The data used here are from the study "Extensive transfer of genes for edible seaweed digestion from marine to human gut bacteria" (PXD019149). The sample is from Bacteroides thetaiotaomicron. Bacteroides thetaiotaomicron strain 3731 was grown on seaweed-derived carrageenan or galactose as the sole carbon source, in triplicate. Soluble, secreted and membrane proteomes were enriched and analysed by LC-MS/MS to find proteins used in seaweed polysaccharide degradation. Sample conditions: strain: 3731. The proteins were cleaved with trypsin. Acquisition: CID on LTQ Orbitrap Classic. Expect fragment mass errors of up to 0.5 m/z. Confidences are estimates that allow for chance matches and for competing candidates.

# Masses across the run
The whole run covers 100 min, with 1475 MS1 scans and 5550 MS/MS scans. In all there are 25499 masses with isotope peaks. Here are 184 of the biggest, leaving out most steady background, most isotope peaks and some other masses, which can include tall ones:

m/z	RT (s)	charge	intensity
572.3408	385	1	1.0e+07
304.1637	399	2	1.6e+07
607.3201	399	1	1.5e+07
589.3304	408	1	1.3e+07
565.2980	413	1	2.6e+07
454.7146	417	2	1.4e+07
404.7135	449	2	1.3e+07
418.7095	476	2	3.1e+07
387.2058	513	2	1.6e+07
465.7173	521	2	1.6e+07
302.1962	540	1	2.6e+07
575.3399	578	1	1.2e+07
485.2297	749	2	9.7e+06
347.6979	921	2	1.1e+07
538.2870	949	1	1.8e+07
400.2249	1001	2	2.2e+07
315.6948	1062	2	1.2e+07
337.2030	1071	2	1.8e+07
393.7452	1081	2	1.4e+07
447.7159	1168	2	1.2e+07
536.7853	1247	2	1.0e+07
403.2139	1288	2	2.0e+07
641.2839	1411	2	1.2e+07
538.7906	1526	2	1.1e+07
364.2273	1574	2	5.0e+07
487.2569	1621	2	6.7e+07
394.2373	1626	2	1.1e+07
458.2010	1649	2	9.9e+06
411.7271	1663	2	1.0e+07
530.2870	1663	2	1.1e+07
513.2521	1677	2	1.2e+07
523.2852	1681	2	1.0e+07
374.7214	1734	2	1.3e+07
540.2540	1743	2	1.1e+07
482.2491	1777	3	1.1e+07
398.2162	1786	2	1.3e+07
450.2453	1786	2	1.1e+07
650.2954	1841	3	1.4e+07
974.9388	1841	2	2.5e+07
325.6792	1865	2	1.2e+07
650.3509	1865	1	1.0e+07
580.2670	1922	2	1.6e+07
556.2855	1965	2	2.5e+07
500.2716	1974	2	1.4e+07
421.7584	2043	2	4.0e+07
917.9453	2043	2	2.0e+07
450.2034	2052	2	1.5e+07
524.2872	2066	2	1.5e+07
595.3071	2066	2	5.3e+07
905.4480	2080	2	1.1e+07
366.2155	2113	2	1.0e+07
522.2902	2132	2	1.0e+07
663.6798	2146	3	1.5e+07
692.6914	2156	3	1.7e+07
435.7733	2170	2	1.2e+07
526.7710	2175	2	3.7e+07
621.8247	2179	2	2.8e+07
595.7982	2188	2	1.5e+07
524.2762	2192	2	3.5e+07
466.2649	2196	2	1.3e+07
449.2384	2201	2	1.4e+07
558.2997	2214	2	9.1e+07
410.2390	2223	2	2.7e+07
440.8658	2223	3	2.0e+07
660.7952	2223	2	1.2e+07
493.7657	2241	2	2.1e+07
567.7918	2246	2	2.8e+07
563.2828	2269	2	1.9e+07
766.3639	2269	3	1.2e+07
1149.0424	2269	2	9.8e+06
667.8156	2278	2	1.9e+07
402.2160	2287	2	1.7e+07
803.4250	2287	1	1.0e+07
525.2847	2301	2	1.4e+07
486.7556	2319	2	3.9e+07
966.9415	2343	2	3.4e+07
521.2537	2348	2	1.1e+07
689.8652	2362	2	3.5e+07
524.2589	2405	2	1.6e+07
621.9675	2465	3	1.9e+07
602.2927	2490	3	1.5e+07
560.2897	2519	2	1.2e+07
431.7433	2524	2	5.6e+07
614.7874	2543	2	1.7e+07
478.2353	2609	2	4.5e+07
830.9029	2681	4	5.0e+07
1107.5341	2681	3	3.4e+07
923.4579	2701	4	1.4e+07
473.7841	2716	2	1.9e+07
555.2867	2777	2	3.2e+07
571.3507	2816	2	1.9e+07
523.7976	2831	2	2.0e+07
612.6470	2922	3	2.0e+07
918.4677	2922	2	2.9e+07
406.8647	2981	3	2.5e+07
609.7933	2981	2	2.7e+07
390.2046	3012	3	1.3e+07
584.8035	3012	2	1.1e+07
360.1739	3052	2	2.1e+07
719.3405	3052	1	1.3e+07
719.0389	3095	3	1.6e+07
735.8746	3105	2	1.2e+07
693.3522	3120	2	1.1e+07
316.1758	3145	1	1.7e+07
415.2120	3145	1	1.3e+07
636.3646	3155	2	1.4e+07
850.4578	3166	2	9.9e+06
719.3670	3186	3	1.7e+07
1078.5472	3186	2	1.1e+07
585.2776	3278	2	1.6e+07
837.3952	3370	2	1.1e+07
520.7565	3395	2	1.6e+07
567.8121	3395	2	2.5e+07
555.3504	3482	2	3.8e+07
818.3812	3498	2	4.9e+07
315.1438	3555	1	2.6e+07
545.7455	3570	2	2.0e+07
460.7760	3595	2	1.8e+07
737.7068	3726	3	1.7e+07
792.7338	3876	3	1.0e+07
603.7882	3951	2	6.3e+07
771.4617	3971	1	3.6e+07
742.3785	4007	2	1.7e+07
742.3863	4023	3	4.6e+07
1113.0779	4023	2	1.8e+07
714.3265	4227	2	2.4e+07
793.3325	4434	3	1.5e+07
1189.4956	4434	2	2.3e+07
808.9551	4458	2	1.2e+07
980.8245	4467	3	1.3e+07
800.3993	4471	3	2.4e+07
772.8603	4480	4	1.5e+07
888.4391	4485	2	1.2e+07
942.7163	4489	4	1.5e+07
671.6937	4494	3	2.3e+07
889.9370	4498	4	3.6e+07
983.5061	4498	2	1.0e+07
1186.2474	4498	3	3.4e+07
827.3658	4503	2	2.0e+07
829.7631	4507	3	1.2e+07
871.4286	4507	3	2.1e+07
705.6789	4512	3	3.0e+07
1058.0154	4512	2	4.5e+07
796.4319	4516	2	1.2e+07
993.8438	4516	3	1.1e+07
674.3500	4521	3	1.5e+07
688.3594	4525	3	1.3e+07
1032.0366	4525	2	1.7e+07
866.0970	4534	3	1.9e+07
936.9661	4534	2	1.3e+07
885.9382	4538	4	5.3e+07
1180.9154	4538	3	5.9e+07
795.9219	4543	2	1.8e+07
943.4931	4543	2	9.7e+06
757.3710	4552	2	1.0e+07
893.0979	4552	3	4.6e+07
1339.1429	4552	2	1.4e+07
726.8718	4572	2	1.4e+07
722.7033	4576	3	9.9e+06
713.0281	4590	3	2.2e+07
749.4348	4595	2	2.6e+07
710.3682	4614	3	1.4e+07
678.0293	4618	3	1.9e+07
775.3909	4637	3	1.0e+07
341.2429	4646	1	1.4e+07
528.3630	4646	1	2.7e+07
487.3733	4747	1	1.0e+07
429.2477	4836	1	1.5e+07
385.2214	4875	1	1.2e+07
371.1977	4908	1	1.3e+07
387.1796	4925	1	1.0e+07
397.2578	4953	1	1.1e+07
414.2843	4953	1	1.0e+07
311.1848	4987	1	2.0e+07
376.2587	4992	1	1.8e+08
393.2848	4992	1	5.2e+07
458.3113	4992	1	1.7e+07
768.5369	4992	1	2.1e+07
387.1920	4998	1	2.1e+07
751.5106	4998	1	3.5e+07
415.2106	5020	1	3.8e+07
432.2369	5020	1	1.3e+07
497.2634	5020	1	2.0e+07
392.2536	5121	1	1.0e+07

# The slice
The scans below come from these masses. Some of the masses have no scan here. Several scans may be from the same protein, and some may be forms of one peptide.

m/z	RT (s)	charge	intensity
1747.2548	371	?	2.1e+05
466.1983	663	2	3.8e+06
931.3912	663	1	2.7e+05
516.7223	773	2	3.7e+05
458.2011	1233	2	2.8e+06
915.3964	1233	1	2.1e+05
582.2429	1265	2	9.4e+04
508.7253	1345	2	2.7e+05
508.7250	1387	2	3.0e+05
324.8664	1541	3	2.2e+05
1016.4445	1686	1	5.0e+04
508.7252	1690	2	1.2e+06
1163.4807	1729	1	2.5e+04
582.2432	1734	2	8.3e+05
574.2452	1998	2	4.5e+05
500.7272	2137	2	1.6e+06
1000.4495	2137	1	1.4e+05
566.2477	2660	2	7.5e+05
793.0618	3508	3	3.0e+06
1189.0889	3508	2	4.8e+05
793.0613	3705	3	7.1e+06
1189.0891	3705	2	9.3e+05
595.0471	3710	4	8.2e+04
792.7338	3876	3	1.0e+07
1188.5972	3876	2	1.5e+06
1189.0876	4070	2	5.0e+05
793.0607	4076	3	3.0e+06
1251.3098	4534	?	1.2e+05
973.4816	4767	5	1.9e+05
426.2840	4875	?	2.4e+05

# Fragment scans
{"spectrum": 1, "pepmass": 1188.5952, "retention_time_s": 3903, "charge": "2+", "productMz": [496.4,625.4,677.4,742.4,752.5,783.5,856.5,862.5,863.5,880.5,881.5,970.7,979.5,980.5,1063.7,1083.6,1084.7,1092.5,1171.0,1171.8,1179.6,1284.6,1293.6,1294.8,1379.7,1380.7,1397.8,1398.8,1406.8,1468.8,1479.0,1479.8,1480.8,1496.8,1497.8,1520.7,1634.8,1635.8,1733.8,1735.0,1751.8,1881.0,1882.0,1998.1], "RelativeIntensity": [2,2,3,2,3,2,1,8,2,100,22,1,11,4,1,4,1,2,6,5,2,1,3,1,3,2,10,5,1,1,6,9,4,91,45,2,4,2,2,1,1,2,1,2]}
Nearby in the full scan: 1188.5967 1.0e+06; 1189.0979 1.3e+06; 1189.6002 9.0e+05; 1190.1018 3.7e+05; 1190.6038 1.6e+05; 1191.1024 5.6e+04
Best hit: HLQTYVNNLNSLVPGTEYEGK 0.99
From: Superoxide dismutase (sodB, A0A174I3E0)
Ion assignments: 742.4 -> b6, 856.5 -> b7, 862.5 -> y8-H2O, 880.5 -> y8, 881.5 -> y8 M+1, 979.5 -> y9, 980.5 -> y9 M+1, 1083.6 -> b9, 1084.7 -> b9 M+1, 1293.6 -> y12, 1294.8 -> y12 M+1, 1379.7 -> b12-H2O, 1397.8 -> b12, 1398.8 -> b12 M+1, 1479.8 -> b13-NH3, 1480.8 -> b13-NH3 M+1, 1496.8 -> b13, 1497.8 -> b13 M+1, 1634.8 -> y15, 1635.8 -> y15 M+1, 1881.0 -> b17, 1882.0 -> b17 M+1

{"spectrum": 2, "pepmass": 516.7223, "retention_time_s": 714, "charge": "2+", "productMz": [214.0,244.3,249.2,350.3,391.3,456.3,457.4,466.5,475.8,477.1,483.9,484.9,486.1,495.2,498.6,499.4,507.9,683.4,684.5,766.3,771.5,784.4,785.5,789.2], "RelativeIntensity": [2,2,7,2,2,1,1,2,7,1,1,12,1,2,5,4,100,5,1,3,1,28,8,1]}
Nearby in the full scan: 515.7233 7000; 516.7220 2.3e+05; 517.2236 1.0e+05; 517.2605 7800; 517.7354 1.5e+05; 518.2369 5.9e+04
Best hit: TM[Oxidation]TYEM[Oxidation]PK 0.99
From: Superoxide dismutase (sodB, A0A174I3E0)
Ion assignments: 249.2 -> b2, 350.3 -> b3, 391.3 -> y3, 495.2 -> b4-H2O, 507.9 -> parent-H2O^2, 683.4 -> y5, 684.5 -> y5 M+1, 766.3 -> y6-H2O, 784.4 -> y6, 785.5 -> y6 M+1

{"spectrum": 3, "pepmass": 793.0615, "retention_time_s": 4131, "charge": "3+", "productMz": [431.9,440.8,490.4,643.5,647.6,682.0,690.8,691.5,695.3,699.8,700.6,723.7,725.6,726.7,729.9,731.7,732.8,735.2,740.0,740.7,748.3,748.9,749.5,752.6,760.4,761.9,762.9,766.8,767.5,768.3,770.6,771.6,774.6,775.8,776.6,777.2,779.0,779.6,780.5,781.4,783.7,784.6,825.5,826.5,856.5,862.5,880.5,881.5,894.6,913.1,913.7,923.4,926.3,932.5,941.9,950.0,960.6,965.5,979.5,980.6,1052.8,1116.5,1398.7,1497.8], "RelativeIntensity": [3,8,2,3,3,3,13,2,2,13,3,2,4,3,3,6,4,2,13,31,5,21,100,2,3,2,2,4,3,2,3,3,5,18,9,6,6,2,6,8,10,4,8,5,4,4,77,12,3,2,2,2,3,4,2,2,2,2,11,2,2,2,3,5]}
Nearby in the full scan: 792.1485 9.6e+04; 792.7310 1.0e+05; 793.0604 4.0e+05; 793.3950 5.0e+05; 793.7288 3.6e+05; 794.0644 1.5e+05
Best hit: HLQTYVNNLN[Deamidated]SLVPGTEYEGK 0.40 or HLQTYVNN[Deamidated]LNSLVPGTEYEGK 0.35 or HLQTYVN[Deamidated]NLNSLVPGTEYEGK 0.05
Positional isomers that this scan does not fully resolve.
From: Superoxide dismutase (sodB, A0A174I3E0)
Ion assignments, assuming the first: 690.8 -> b12-H2O^2, 699.8 -> b12^2, 740.7 -> b13-H2O^2, 749.5 -> b13^2, 856.5 -> b7, 862.5 -> y8-H2O, 880.5 -> y8, 881.5 -> y8 M+1, 979.5 -> y9, 980.6 -> y9 M+1, 1398.7 -> b12, 1497.8 -> b13

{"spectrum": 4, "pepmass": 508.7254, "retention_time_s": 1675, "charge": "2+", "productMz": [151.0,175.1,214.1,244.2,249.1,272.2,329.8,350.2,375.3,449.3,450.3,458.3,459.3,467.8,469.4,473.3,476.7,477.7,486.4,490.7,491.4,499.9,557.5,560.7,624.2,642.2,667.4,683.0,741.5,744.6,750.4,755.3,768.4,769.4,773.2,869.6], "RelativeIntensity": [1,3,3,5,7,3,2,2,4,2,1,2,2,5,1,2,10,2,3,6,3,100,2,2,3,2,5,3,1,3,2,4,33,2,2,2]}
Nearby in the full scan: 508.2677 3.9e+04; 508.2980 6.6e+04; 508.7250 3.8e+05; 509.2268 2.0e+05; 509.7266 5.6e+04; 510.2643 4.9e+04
Relative to scan 2, this peptide measures about 15.99 Da lighter. Shared peaks include that scan's b2 and b3. Shifted by that mass: that scan's y3 to 375.3, y5 to 667.4, y6 to 768.4.
Best hit: TM[Oxidation]TYEMPK 0.99
From: Superoxide dismutase (sodB, A0A174I3E0)
Ion assignments: 244.2 -> y2, 249.1 -> b2, 350.2 -> b3, 375.3 -> y3, 458.3 -> y7^2, 486.4 -> y4-H2O, 499.9 -> parent-H2O^2, 624.2 -> b5-H2O, 667.4 -> y5, 750.4 -> y6-H2O, 755.3 -> b6-H2O, 768.4 -> y6, 769.4 -> y6 M+1

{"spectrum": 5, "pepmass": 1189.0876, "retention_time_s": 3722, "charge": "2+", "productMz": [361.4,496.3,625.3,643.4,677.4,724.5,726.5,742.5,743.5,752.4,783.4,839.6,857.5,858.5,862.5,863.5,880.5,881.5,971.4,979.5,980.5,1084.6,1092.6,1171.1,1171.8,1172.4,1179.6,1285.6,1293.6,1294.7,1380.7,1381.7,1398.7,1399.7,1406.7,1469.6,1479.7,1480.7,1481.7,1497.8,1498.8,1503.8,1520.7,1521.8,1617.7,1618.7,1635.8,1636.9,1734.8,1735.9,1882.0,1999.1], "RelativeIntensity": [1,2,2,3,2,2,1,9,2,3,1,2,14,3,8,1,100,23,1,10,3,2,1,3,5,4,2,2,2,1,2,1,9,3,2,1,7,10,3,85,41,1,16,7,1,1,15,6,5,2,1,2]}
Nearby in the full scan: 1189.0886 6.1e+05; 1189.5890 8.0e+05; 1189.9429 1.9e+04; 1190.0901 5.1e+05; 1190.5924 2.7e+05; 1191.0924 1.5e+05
Compared with scan 1, the neutral mass is about 0.98 Da heavier. The peaks in common include scan 1's b6, y8, y9 and y12.
Best hit: HLQTYVN[Deamidated]NLNSLVPGTEYEGK 0.95
From: Superoxide dismutase (sodB, A0A174I3E0)
Ion assignments: 496.3 -> y4, 643.4 -> b5, 724.5 -> b6-H2O, 742.5 -> b6, 743.5 -> b6 M+1, 783.4 -> y7, 839.6 -> b7-H2O, 857.5 -> b7, 858.5 -> b7 M+1, 862.5 -> y8-H2O, 863.5 -> y8-H2O M+1, 880.5 -> y8, 881.5 -> y8 M+1, 979.5 -> y9, 980.5 -> y9 M+1, 1179.6 -> y11, 1293.6 -> y12, 1294.7 -> y12 M+1, 1380.7 -> b12-H2O, 1398.7 -> b12, 1399.7 -> b12 M+1, 1479.7 -> b13-H2O, 1480.7 -> b13-NH3, 1481.7 -> b13-NH3 M+1, 1497.8 -> b13, 1498.8 -> b13 M+1, 1520.7 -> y14, 1521.8 -> y14 M+1, 1635.8 -> y15, 1636.9 -> y15 M+1, 1882.0 -> b17

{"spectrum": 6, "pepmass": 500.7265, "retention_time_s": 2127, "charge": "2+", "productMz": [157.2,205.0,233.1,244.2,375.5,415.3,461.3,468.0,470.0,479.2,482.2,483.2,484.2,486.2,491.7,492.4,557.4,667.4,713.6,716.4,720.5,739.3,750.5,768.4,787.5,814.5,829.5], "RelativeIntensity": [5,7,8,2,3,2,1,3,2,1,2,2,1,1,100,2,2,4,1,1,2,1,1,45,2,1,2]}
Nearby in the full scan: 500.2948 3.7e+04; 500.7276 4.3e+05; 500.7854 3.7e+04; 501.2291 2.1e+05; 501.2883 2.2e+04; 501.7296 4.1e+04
Compared with scan 4, this peptide measures about 16.00 Da lighter. Shared peaks include scan 4's y2, y5 and y6. Moved by the same mass: scan 4's b2 to 233.1.
Best hit: TMTYEMPK 0.98
From: Superoxide dismutase (sodB, A0A174I3E0)
Ion assignments: 205.0 -> a2, 233.1 -> b2, 244.2 -> y2, 491.7 -> parent-H2O^2, 667.4 -> y5, 768.4 -> y6

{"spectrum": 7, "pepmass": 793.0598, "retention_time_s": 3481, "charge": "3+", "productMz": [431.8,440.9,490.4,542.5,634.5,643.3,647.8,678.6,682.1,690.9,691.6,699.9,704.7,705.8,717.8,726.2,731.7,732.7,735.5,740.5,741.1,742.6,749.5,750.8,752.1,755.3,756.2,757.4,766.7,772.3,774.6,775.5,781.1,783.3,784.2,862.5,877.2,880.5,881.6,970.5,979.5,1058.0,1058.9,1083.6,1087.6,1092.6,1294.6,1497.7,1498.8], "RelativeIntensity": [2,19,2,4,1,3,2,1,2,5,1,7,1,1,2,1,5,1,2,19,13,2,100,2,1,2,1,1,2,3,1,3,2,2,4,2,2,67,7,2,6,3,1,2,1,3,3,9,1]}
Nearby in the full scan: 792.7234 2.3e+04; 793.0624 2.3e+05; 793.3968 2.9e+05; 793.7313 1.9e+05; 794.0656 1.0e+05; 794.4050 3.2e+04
Same neutral mass as scan 5, in a different charge state, but 4 min earlier. A modification may sit on another residue here, which would move the fragments between the two sites. The peaks in common include that scan's b13, y7, y8 and y9.
Best hit: HLQTYVNNLN[Deamidated]SLVPGTEYEGK 0.95
From: Superoxide dismutase (sodB, A0A174I3E0)
Ion assignments: 440.9 -> y8^2, 542.5 -> b9^2, 647.8 -> y12^2, 690.9 -> b12-H2O^2, 699.9 -> b12^2, 740.5 -> b13-H2O^2, 741.1 -> b13-NH3^2, 749.5 -> b13^2, 783.3 -> y7, 862.5 -> y8-H2O, 877.2 -> b16^2, 880.5 -> y8, 881.6 -> y8 M+1, 970.5 -> b8, 979.5 -> y9, 1092.6 -> y10, 1294.6 -> y12, 1497.7 -> b13, 1498.8 -> b13 M+1

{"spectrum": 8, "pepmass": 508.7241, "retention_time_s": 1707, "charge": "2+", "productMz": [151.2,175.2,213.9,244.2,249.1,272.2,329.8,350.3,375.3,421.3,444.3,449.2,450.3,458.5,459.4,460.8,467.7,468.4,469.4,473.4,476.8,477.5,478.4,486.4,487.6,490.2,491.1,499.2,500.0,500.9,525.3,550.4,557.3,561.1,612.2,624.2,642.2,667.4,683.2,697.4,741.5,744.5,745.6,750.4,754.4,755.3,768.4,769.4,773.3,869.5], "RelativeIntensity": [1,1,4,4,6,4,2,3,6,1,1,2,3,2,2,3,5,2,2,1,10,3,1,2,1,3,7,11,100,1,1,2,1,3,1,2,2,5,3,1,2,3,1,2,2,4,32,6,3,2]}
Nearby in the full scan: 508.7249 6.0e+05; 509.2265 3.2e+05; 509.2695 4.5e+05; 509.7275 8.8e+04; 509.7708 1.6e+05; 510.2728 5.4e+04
Same precursor as scan 4. The peaks in common include that scan's b2, b3, y2, y3, y5 and y6.
Best hit: TM[Oxidation]TYEMPK 0.99
From: Superoxide dismutase (sodB, A0A174I3E0)
Ion assignments: 244.2 -> y2, 249.1 -> b2, 350.3 -> b3, 375.3 -> y3, 486.4 -> y4-H2O, 500.0 -> parent-H2O^2, 624.2 -> b5-H2O, 642.2 -> b5, 667.4 -> y5, 750.4 -> y6-H2O, 755.3 -> b6-H2O, 768.4 -> y6, 769.4 -> y6 M+1, 773.3 -> b6

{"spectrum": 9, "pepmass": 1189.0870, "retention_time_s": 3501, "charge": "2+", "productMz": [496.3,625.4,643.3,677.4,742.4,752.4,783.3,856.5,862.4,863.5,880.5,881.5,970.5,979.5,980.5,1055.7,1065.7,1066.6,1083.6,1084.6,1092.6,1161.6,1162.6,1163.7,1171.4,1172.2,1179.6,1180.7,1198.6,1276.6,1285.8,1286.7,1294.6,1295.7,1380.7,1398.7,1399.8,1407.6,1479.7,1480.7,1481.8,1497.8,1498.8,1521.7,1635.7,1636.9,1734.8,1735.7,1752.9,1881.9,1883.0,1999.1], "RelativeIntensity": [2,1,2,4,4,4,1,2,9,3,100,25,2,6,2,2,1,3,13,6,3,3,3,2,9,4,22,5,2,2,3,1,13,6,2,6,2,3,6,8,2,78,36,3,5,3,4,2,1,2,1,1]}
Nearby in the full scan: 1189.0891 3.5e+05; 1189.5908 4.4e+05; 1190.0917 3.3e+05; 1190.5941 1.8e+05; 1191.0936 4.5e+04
Same precursor as scan 5, but 4 min earlier. A modification may sit on another residue here, which would move the fragments between the two sites. Recurring here: that scan's b13, b17, y4, y7, y8, y9, y11 and y15.
Best hit: HLQTYVNNLN[Deamidated]SLVPGTEYEGK 0.99
From: Superoxide dismutase (sodB, A0A174I3E0)
Ion assignments: 496.3 -> y4, 643.3 -> b5, 742.4 -> b6, 752.4 -> y14-H2O^2, 783.3 -> y7, 856.5 -> b7, 862.4 -> y8-H2O, 880.5 -> y8, 881.5 -> y8 M+1, 970.5 -> b8, 979.5 -> y9, 980.5 -> y9 M+1, 1066.6 -> b9-NH3, 1083.6 -> b9, 1084.6 -> b9 M+1, 1092.6 -> y10, 1161.6 -> y11-H2O, 1179.6 -> y11, 1198.6 -> b10, 1276.6 -> y12-H2O, 1285.8 -> b11, 1286.7 -> b11 M+1, 1294.6 -> y12, 1295.7 -> y12 M+1, 1380.7 -> b12-H2O, 1398.7 -> b12, 1399.8 -> b12 M+1, 1407.6 -> y13, 1479.7 -> b13-H2O, 1480.7 -> b13-NH3, 1481.8 -> b13-NH3 M+1, 1497.8 -> b13, 1498.8 -> b13 M+1, 1521.7 -> y14, 1635.7 -> y15, 1752.9 -> b16, 1881.9 -> b17, 1883.0 -> b17 M+1

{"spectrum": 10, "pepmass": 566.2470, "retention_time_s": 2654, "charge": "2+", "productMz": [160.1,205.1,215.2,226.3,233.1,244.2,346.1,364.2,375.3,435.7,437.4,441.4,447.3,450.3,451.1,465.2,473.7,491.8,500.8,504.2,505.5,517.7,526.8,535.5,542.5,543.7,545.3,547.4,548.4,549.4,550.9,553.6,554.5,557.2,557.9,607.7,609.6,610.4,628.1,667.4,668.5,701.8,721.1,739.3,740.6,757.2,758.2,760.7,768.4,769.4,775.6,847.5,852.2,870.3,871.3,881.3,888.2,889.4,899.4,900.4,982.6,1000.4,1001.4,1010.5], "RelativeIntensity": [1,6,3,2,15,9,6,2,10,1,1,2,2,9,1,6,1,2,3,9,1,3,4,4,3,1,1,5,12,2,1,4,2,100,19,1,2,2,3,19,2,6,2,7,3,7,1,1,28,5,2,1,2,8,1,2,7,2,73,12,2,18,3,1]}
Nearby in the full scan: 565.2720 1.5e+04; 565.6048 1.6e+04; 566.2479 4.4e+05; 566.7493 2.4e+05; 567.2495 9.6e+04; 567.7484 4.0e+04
Compared with scan 6, this peptide measures about 131.04 Da heavier. Shared peaks include scan 6's y2, y5 and y6.
Best hit: MTMTYEMPK 0.99
From: Superoxide dismutase (sodB, A0A174I3E0)
Ion assignments: 205.1 -> a2, 215.2 -> b2-H2O, 233.1 -> b2, 244.2 -> y2, 346.1 -> b3-H2O, 375.3 -> y3, 450.3 -> y7^2, 465.2 -> b4, 500.8 -> y8^2, 504.2 -> y4, 557.2 -> parent-H2O^2, 610.4 -> b5-H2O, 628.1 -> b5, 667.4 -> y5, 668.5 -> y5 M+1, 739.3 -> b6-H2O, 757.2 -> b6, 758.2 -> b6 M+1, 768.4 -> y6, 769.4 -> y6 M+1, 870.3 -> b7-H2O, 871.3 -> b7-H2O M+1, 888.2 -> b7, 889.4 -> b7 M+1, 899.4 -> y7, 900.4 -> y7 M+1, 1000.4 -> y8, 1001.4 -> y8 M+1

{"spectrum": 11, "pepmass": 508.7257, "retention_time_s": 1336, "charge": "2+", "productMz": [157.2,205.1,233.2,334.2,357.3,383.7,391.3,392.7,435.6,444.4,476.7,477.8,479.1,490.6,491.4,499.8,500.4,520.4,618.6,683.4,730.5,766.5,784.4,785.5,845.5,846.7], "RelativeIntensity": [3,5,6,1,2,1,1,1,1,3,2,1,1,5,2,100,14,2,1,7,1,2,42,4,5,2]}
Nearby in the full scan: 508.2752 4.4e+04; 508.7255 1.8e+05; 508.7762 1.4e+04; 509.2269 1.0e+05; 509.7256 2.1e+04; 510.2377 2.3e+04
Relative to scan 2, the neutral mass is about 15.99 Da lighter. The peaks in common include scan 2's y3, y5 and y6. Shifted by that mass: that scan's b2 to 233.2, b3 to 334.2.
Best hit: TMTYEM[Oxidation]PK 0.98
From: Superoxide dismutase (sodB, A0A174I3E0)
Ion assignments: 205.1 -> a2, 233.2 -> b2, 334.2 -> b3, 391.3 -> y3, 499.8 -> parent-H2O^2, 520.4 -> y4, 683.4 -> y5, 784.4 -> y6, 785.5 -> y6 M+1

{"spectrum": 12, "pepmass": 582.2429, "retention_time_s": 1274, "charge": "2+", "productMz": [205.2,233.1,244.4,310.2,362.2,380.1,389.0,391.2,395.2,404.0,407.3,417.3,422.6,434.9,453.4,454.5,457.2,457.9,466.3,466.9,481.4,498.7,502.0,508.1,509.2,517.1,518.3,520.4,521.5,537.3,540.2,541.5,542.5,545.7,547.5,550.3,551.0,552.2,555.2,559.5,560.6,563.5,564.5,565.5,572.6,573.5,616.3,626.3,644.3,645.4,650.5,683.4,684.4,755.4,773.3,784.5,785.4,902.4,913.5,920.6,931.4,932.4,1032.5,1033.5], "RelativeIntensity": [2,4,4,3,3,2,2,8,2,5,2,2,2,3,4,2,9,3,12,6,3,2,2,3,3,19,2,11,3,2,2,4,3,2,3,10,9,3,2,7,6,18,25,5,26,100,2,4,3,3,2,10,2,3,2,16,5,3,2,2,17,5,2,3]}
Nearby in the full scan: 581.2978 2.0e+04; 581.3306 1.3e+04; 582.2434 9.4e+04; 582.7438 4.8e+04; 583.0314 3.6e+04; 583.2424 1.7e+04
Against scan 10, the neutral mass is about 31.99 Da heavier. Shared peaks include scan 10's b2 and y2. Shifted by that mass, divided by the ion's charge: that scan's y7 to 931.4, y7^2 to 466.3, y8 to 1032.5, y8^2 to 517.1.
Best hit: MTM[Oxidation]TYEM[Oxidation]PK 0.99
From: Superoxide dismutase (sodB, A0A174I3E0)
Ion assignments: 233.1 -> b2, 244.4 -> y2, 362.2 -> b3-H2O, 391.2 -> y3, 457.2 -> y7-H2O^2, 466.3 -> y7^2, 481.4 -> b4, 517.1 -> y8^2, 520.4 -> y4, 521.5 -> y4 M+1, 573.5 -> parent-H2O^2, 626.3 -> b5-H2O, 644.3 -> b5, 683.4 -> y5, 684.4 -> y5 M+1, 755.4 -> b6-H2O, 773.3 -> b6, 784.5 -> y6, 785.4 -> y6 M+1, 902.4 -> b7-H2O, 913.5 -> y7-H2O, 931.4 -> y7, 932.4 -> y7 M+1, 1032.5 -> y8

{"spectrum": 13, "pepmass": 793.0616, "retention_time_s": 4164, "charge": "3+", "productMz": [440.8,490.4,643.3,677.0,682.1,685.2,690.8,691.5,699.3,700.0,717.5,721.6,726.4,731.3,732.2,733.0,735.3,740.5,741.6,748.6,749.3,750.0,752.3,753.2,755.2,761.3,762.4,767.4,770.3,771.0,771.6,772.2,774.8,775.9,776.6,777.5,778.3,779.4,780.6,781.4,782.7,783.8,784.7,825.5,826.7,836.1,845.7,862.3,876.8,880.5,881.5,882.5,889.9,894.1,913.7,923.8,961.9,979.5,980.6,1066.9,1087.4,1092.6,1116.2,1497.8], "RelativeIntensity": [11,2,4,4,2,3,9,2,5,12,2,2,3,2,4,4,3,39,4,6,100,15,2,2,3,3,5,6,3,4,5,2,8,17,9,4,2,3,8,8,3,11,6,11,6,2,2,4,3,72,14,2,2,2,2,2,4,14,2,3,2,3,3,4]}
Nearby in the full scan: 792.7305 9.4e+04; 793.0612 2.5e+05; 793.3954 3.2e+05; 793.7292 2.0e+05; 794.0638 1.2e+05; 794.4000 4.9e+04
Best hit: HLQTYVNNLN[Deamidated]SLVPGTEYEGK 0.45 or HLQTYVNN[Deamidated]LNSLVPGTEYEGK 0.35 or HLQTYVN[Deamidated]NLNSLVPGTEYEGK 0.10
Positional isomers that this scan does not fully resolve.
From: Superoxide dismutase (sodB, A0A174I3E0)
Ion assignments, assuming the first: 440.8 -> y8^2, 690.8 -> b12-H2O^2, 700.0 -> b12^2, 726.4 -> y6, 740.5 -> b13-H2O^2, 749.3 -> b13^2, 761.3 -> y14^2, 880.5 -> y8, 881.5 -> y8 M+1, 979.5 -> y9, 980.6 -> y9 M+1, 1092.6 -> y10, 1116.2 -> b20^2, 1497.8 -> b13

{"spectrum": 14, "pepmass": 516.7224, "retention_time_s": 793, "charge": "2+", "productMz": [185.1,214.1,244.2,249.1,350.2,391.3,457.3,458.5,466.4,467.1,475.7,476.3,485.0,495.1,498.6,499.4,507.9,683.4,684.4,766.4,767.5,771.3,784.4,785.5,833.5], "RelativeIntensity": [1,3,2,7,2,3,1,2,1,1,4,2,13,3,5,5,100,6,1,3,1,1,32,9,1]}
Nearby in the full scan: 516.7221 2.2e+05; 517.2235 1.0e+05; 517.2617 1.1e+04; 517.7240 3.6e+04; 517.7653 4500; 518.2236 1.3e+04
Same precursor as scan 2. Shared peaks include that scan's b2, b3, y3, y5 and y6.
Best hit: TM[Oxidation]TYEM[Oxidation]PK 0.99
From: Superoxide dismutase (sodB, A0A174I3E0)
Ion assignments: 244.2 -> y2, 249.1 -> b2, 350.2 -> b3, 391.3 -> y3, 495.1 -> b4-H2O, 507.9 -> parent-H2O^2, 683.4 -> y5, 684.4 -> y5 M+1, 766.4 -> y6-H2O, 767.5 -> y6-H2O M+1, 771.3 -> b6-H2O, 784.4 -> y6, 785.5 -> y6 M+1

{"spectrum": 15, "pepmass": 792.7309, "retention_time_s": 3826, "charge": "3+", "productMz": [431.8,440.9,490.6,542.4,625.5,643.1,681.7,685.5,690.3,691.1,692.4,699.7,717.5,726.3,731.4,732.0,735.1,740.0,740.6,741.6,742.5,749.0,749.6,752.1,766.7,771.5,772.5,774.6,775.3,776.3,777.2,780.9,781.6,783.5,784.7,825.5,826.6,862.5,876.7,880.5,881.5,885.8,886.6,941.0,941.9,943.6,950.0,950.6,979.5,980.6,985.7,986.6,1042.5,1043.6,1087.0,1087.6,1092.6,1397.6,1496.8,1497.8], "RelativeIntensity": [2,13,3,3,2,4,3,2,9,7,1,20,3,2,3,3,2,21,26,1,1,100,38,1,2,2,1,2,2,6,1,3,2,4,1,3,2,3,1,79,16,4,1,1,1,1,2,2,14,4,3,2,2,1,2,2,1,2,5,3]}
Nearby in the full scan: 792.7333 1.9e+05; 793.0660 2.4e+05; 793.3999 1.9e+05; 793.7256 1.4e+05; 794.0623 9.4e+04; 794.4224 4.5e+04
The same neutral mass as scan 1, at another charge. The peaks in common include scan 1's b13, y8 and y9.
Best hit: HLQTYVNNLNSLVPGTEYEGK 0.99
From: Superoxide dismutase (sodB, A0A174I3E0)
Ion assignments: 440.9 -> y8^2, 490.6 -> y9^2, 542.4 -> b9^2, 690.3 -> b12-H2O^2, 699.7 -> b12^2, 726.3 -> y6, 740.0 -> b13-H2O^2, 749.0 -> b13^2, 783.5 -> y7, 784.7 -> y7 M+1, 862.5 -> y8-H2O, 880.5 -> y8, 881.5 -> y8 M+1, 979.5 -> y9, 980.6 -> y9 M+1, 1496.8 -> b13, 1497.8 -> b13 M+1

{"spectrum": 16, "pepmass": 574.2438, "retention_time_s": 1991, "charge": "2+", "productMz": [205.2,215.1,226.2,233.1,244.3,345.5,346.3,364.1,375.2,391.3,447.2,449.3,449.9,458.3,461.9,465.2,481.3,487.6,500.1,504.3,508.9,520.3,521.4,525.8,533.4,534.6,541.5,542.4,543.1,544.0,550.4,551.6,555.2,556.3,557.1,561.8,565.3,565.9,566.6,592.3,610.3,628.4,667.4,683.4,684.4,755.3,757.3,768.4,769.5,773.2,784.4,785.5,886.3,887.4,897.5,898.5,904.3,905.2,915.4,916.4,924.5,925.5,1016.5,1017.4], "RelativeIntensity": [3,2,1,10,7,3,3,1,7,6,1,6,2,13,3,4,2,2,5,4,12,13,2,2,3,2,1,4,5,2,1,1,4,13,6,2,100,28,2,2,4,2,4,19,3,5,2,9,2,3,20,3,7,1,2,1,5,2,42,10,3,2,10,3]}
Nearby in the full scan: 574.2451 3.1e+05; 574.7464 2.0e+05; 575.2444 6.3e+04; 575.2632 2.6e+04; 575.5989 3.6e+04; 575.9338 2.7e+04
Relative to scan 12, this peptide measures about 16.00 Da lighter. Shared peaks include that scan's b2, y2, y3, y4, y5 and y6. Moved by the same mass, divided by the ion's charge: scan 12's b4 to 465.2, b5 to 628.4, b6 to 757.3, y7 to 915.4, y7^2 to 458.3.
Best hit: MTMTYEM[Oxidation]PK 0.99
From: Superoxide dismutase (sodB, A0A174I3E0)
Ion assignments: 205.2 -> a2, 215.1 -> b2-H2O, 233.1 -> b2, 244.3 -> y2, 391.3 -> y3, 447.2 -> b4-H2O, 458.3 -> y7^2, 465.2 -> b4, 508.9 -> y8^2, 520.3 -> y4, 521.4 -> y4 M+1, 565.3 -> parent-H2O^2, 610.3 -> b5-H2O, 628.4 -> b5, 683.4 -> y5, 684.4 -> y5 M+1, 757.3 -> b6, 784.4 -> y6, 785.5 -> y6 M+1, 886.3 -> b7-H2O, 887.4 -> b7-H2O M+1, 904.3 -> b7, 905.2 -> b7 M+1, 915.4 -> y7, 916.4 -> y7 M+1, 1016.5 -> y8, 1017.4 -> y8 M+1

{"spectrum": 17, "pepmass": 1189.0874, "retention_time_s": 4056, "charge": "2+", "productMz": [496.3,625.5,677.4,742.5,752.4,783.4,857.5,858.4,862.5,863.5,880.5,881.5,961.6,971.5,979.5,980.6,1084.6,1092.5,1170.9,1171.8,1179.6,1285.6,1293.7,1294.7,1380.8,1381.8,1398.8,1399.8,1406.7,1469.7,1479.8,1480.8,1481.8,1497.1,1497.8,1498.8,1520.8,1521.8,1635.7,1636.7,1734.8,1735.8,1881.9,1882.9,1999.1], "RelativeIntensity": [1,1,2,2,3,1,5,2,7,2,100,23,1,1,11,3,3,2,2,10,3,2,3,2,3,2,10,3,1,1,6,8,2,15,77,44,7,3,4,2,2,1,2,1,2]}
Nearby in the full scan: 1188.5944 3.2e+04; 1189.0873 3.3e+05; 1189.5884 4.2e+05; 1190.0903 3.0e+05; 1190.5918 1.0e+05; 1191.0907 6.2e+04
Same precursor as scan 5, but 6 min later. Shared peaks include that scan's b17, y4, y7, y8, y9, y11, y12 and y14.
Best hit: HLQTYVN[Deamidated]NLNSLVPGTEYEGK 0.90 or HLQTYVNN[Deamidated]LNSLVPGTEYEGK 0.05
Positional isomers that this scan does not fully resolve.
From: Superoxide dismutase (sodB, A0A174I3E0)
Ion assignments, assuming the first: 496.3 -> y4, 742.5 -> b6, 783.4 -> y7, 857.5 -> b7, 858.4 -> b7 M+1, 862.5 -> y8-H2O, 880.5 -> y8, 881.5 -> y8 M+1, 961.6 -> y9-H2O, 971.5 -> b8, 979.5 -> y9, 980.6 -> y9 M+1, 1084.6 -> b9, 1179.6 -> y11, 1293.7 -> y12, 1294.7 -> y12 M+1, 1380.8 -> b12-H2O, 1398.8 -> b12, 1399.8 -> b12 M+1, 1479.8 -> b13-H2O, 1480.8 -> b13-NH3, 1481.8 -> b13-NH3 M+1, 1497.8 -> b13, 1498.8 -> b13 M+1, 1520.8 -> y14, 1521.8 -> y14 M+1, 1881.9 -> b17, 1882.9 -> b17 M+1

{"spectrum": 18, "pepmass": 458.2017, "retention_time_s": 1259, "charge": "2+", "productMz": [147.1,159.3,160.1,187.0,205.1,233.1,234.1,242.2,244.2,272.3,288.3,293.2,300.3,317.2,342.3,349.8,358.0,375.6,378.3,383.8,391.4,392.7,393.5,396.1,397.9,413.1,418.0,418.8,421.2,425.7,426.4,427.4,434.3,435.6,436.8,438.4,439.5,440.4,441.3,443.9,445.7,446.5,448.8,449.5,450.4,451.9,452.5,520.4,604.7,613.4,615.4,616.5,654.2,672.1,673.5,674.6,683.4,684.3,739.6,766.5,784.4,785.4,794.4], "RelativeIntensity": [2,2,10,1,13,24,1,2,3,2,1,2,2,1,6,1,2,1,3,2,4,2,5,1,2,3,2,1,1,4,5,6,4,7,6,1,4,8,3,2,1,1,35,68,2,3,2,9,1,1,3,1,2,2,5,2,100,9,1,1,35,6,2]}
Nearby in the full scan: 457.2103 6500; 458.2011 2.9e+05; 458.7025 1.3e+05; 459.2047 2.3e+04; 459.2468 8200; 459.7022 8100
Against scan 11, this peptide measures about 101.05 Da lighter. The peaks in common include that scan's y3, y4, y5 and y6. Shifted by that mass: scan 11's b3 to 233.1 (b2 here).
Best hit: MTYEM[Oxidation]PK 0.99
From: Superoxide dismutase (sodB, A0A174I3E0)
Ion assignments: 147.1 -> y1, 205.1 -> a2, 233.1 -> b2, 244.2 -> y2, 342.3 -> y5^2, 378.3 -> b3-H2O, 391.4 -> y3, 449.5 -> parent-H2O^2, 520.4 -> y4, 683.4 -> y5, 684.3 -> y5 M+1, 784.4 -> y6, 785.4 -> y6 M+1

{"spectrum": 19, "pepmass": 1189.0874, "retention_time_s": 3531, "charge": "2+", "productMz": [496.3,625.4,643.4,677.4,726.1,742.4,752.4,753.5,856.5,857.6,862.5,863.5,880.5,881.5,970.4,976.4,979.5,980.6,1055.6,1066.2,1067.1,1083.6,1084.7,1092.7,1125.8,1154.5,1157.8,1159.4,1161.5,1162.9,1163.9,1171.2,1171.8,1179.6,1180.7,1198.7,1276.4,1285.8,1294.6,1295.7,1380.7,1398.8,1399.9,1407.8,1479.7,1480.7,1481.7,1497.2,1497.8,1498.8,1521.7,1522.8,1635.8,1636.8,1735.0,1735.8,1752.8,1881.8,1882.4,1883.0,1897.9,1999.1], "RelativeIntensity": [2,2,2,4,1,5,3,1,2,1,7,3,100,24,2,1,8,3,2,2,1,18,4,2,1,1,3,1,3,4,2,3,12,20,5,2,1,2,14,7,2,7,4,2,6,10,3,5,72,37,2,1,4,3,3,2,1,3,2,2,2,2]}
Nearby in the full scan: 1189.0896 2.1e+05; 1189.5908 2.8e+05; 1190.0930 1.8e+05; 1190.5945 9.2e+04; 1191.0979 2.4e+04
The same precursor as scan 17, but 9 min earlier. A modification may sit on another residue here, which would move the fragments between the two sites. Shared peaks include scan 17's b6, b12, b13, y4, y8, y9 and y11.
Best hit: HLQTYVNNLN[Deamidated]SLVPGTEYEGK 0.99
From: Superoxide dismutase (sodB, A0A174I3E0)
Ion assignments: 496.3 -> y4, 643.4 -> b5, 742.4 -> b6, 752.4 -> y14-H2O^2, 856.5 -> b7, 857.6 -> b7 M+1, 862.5 -> y8-H2O, 863.5 -> y8-H2O M+1, 880.5 -> y8, 881.5 -> y8 M+1, 979.5 -> y9, 980.6 -> y9 M+1, 1055.6 -> a9, 1083.6 -> b9, 1084.7 -> b9 M+1, 1092.7 -> y10, 1161.5 -> y11-H2O, 1179.6 -> y11, 1180.7 -> y11 M+1, 1198.7 -> b10, 1285.8 -> b11, 1294.6 -> y12, 1295.7 -> y12 M+1, 1380.7 -> b12-H2O, 1398.8 -> b12, 1399.9 -> b12 M+1, 1479.7 -> b13-H2O, 1480.7 -> b13-NH3, 1481.7 -> b13-NH3 M+1, 1497.8 -> b13, 1498.8 -> b13 M+1, 1635.8 -> y15, 1636.8 -> y15 M+1

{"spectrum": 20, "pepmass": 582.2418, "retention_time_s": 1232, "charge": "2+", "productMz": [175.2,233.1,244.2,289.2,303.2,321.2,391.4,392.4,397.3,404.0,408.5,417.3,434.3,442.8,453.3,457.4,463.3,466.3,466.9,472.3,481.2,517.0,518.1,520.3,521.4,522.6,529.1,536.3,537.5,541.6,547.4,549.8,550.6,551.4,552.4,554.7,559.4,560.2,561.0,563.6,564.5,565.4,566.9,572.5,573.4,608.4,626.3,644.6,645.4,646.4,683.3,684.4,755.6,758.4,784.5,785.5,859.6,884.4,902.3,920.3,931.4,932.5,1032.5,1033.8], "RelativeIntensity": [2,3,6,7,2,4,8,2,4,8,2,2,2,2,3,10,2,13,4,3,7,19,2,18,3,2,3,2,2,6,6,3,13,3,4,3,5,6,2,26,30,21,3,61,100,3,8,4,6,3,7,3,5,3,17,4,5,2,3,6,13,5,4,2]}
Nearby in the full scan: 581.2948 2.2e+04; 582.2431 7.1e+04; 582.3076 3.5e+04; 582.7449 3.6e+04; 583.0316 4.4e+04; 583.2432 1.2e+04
Same precursor as scan 12. Shared peaks include scan 12's y2, y4, y5, y6, y7, y7^2, y8 and y8^2.
Best hit: MTM[Oxidation]TYEM[Oxidation]PK 0.99
From: Superoxide dismutase (sodB, A0A174I3E0)
Ion assignments: 233.1 -> b2, 244.2 -> y2, 457.4 -> y7-H2O^2, 466.3 -> y7^2, 481.2 -> b4, 517.0 -> y8^2, 520.3 -> y4, 521.4 -> y4 M+1, 573.4 -> parent-H2O^2, 626.3 -> b5-H2O, 683.3 -> y5, 684.4 -> y5 M+1, 784.5 -> y6, 785.5 -> y6 M+1, 902.3 -> b7-H2O, 920.3 -> b7, 931.4 -> y7, 932.5 -> y7 M+1, 1032.5 -> y8

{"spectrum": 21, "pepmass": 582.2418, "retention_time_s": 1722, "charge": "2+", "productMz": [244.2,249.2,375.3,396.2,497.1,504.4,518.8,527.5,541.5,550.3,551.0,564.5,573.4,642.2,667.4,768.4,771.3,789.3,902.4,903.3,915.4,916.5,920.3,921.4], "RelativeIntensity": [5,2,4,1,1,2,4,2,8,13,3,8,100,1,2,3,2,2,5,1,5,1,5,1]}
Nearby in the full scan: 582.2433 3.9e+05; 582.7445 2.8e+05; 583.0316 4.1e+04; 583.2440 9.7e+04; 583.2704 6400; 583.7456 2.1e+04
Compared with scan 16, this peptide measures about 16.00 Da heavier. Recurring here: that scan's y2 and y7. Moved by the same mass: scan 16's b2 to 249.2, b7 to 920.3.
Best hit: M[Oxidation]TM[Oxidation]TYEMPK 0.99
From: Superoxide dismutase (sodB, A0A174I3E0)
Ion assignments: 244.2 -> y2, 249.2 -> b2, 375.3 -> y3, 396.2 -> b3, 497.1 -> b4, 504.4 -> y4, 573.4 -> parent-H2O^2, 667.4 -> y5, 768.4 -> y6, 771.3 -> b6-H2O, 789.3 -> b6, 902.4 -> b7-H2O, 915.4 -> y7, 916.5 -> y7 M+1, 920.3 -> b7, 921.4 -> b7 M+1

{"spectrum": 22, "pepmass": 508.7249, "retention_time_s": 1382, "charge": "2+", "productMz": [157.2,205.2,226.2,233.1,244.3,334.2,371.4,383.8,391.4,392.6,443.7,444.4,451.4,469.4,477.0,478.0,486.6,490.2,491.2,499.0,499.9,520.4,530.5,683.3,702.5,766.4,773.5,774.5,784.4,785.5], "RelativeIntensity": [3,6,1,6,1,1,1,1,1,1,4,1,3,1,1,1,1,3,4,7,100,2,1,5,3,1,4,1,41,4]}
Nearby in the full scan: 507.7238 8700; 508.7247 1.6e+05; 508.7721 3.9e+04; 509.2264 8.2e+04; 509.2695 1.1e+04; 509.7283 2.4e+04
The same precursor as scan 11. The peaks in common include that scan's b2, y4, y5 and y6.
Best hit: TMTYEM[Oxidation]PK 0.99
From: Superoxide dismutase (sodB, A0A174I3E0)
Ion assignments: 205.2 -> a2, 233.1 -> b2, 244.3 -> y2, 499.9 -> parent-H2O^2, 520.4 -> y4, 683.3 -> y5, 773.5 -> b6, 774.5 -> b6 M+1, 784.4 -> y6, 785.5 -> y6 M+1

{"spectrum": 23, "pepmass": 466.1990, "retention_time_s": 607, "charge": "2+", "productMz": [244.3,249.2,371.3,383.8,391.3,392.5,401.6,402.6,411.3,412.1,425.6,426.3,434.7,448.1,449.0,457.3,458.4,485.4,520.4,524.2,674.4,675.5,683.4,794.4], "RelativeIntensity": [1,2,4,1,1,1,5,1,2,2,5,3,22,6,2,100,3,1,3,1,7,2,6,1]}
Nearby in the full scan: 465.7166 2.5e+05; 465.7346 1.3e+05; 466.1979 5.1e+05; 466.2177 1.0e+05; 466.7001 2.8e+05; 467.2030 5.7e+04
Compared with scan 18, the neutral mass is about 15.99 Da heavier. The peaks in common include scan 18's y3, y4 and y5. Moved by the same mass: scan 18's b2 to 249.2.
Best hit: M[Oxidation]TYEM[Oxidation]PK 0.99
From: Superoxide dismutase (sodB, A0A174I3E0)
Ion assignments: 249.2 -> b2, 391.3 -> y3, 412.1 -> b3, 457.3 -> parent-H2O^2, 520.4 -> y4, 683.4 -> y5

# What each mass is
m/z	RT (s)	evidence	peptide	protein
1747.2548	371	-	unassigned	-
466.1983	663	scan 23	M[Oxidation]TYEM[Oxidation]PK	sodB
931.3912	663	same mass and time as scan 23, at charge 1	M[Oxidation]TYEM[Oxidation]PK	sodB
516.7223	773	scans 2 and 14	TM[Oxidation]TYEM[Oxidation]PK	sodB
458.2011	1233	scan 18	MTYEM[Oxidation]PK	sodB
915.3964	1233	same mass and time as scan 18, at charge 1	MTYEM[Oxidation]PK	sodB
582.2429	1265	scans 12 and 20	MTM[Oxidation]TYEM[Oxidation]PK	sodB
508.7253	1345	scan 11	TMTYEM[Oxidation]PK	sodB
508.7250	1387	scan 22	TMTYEM[Oxidation]PK	sodB
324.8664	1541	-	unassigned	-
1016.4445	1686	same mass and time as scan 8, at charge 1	TM[Oxidation]TYEMPK	sodB
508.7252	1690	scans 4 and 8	TM[Oxidation]TYEMPK	sodB
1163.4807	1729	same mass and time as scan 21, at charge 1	M[Oxidation]TM[Oxidation]TYEMPK	sodB
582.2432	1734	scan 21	M[Oxidation]TM[Oxidation]TYEMPK	sodB
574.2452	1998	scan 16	MTMTYEM[Oxidation]PK	sodB
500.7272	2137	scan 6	TMTYEMPK	sodB
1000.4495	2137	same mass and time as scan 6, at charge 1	TMTYEMPK	sodB
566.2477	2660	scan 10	MTMTYEMPK	sodB
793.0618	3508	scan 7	HLQTYVNNLN[Deamidated]SLVPGTEYEGK	sodB
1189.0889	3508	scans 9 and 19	HLQTYVNNLN[Deamidated]SLVPGTEYEGK	sodB
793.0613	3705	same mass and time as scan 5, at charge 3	HLQTYVN[Deamidated]NLNSLVPGTEYEGK	sodB
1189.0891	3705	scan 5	HLQTYVN[Deamidated]NLNSLVPGTEYEGK	sodB
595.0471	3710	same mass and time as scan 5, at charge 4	HLQTYVN[Deamidated]NLNSLVPGTEYEGK	sodB
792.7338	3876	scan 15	HLQTYVNNLNSLVPGTEYEGK	sodB
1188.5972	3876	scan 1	HLQTYVNNLNSLVPGTEYEGK	sodB
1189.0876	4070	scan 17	HLQTYVN[Deamidated]NLNSLVPGTEYEGK (site uncertain)	sodB
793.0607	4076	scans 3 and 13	HLQTYVNNLN[Deamidated]SLVPGTEYEGK (site uncertain)	sodB
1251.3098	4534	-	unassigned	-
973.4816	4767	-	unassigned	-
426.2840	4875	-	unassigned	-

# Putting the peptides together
- Scans 1, 2, 3, 4, 5, 6, 7, 8, 9, 10, 11, 12, 13, 14, 15, 16, 17, 18, 19, 20, 21, 22 and 23: 4 peptides of Superoxide dismutase (sodB, A0A174I3E0). These scans cover residues 11-19 and 43-63 of its 205 residues.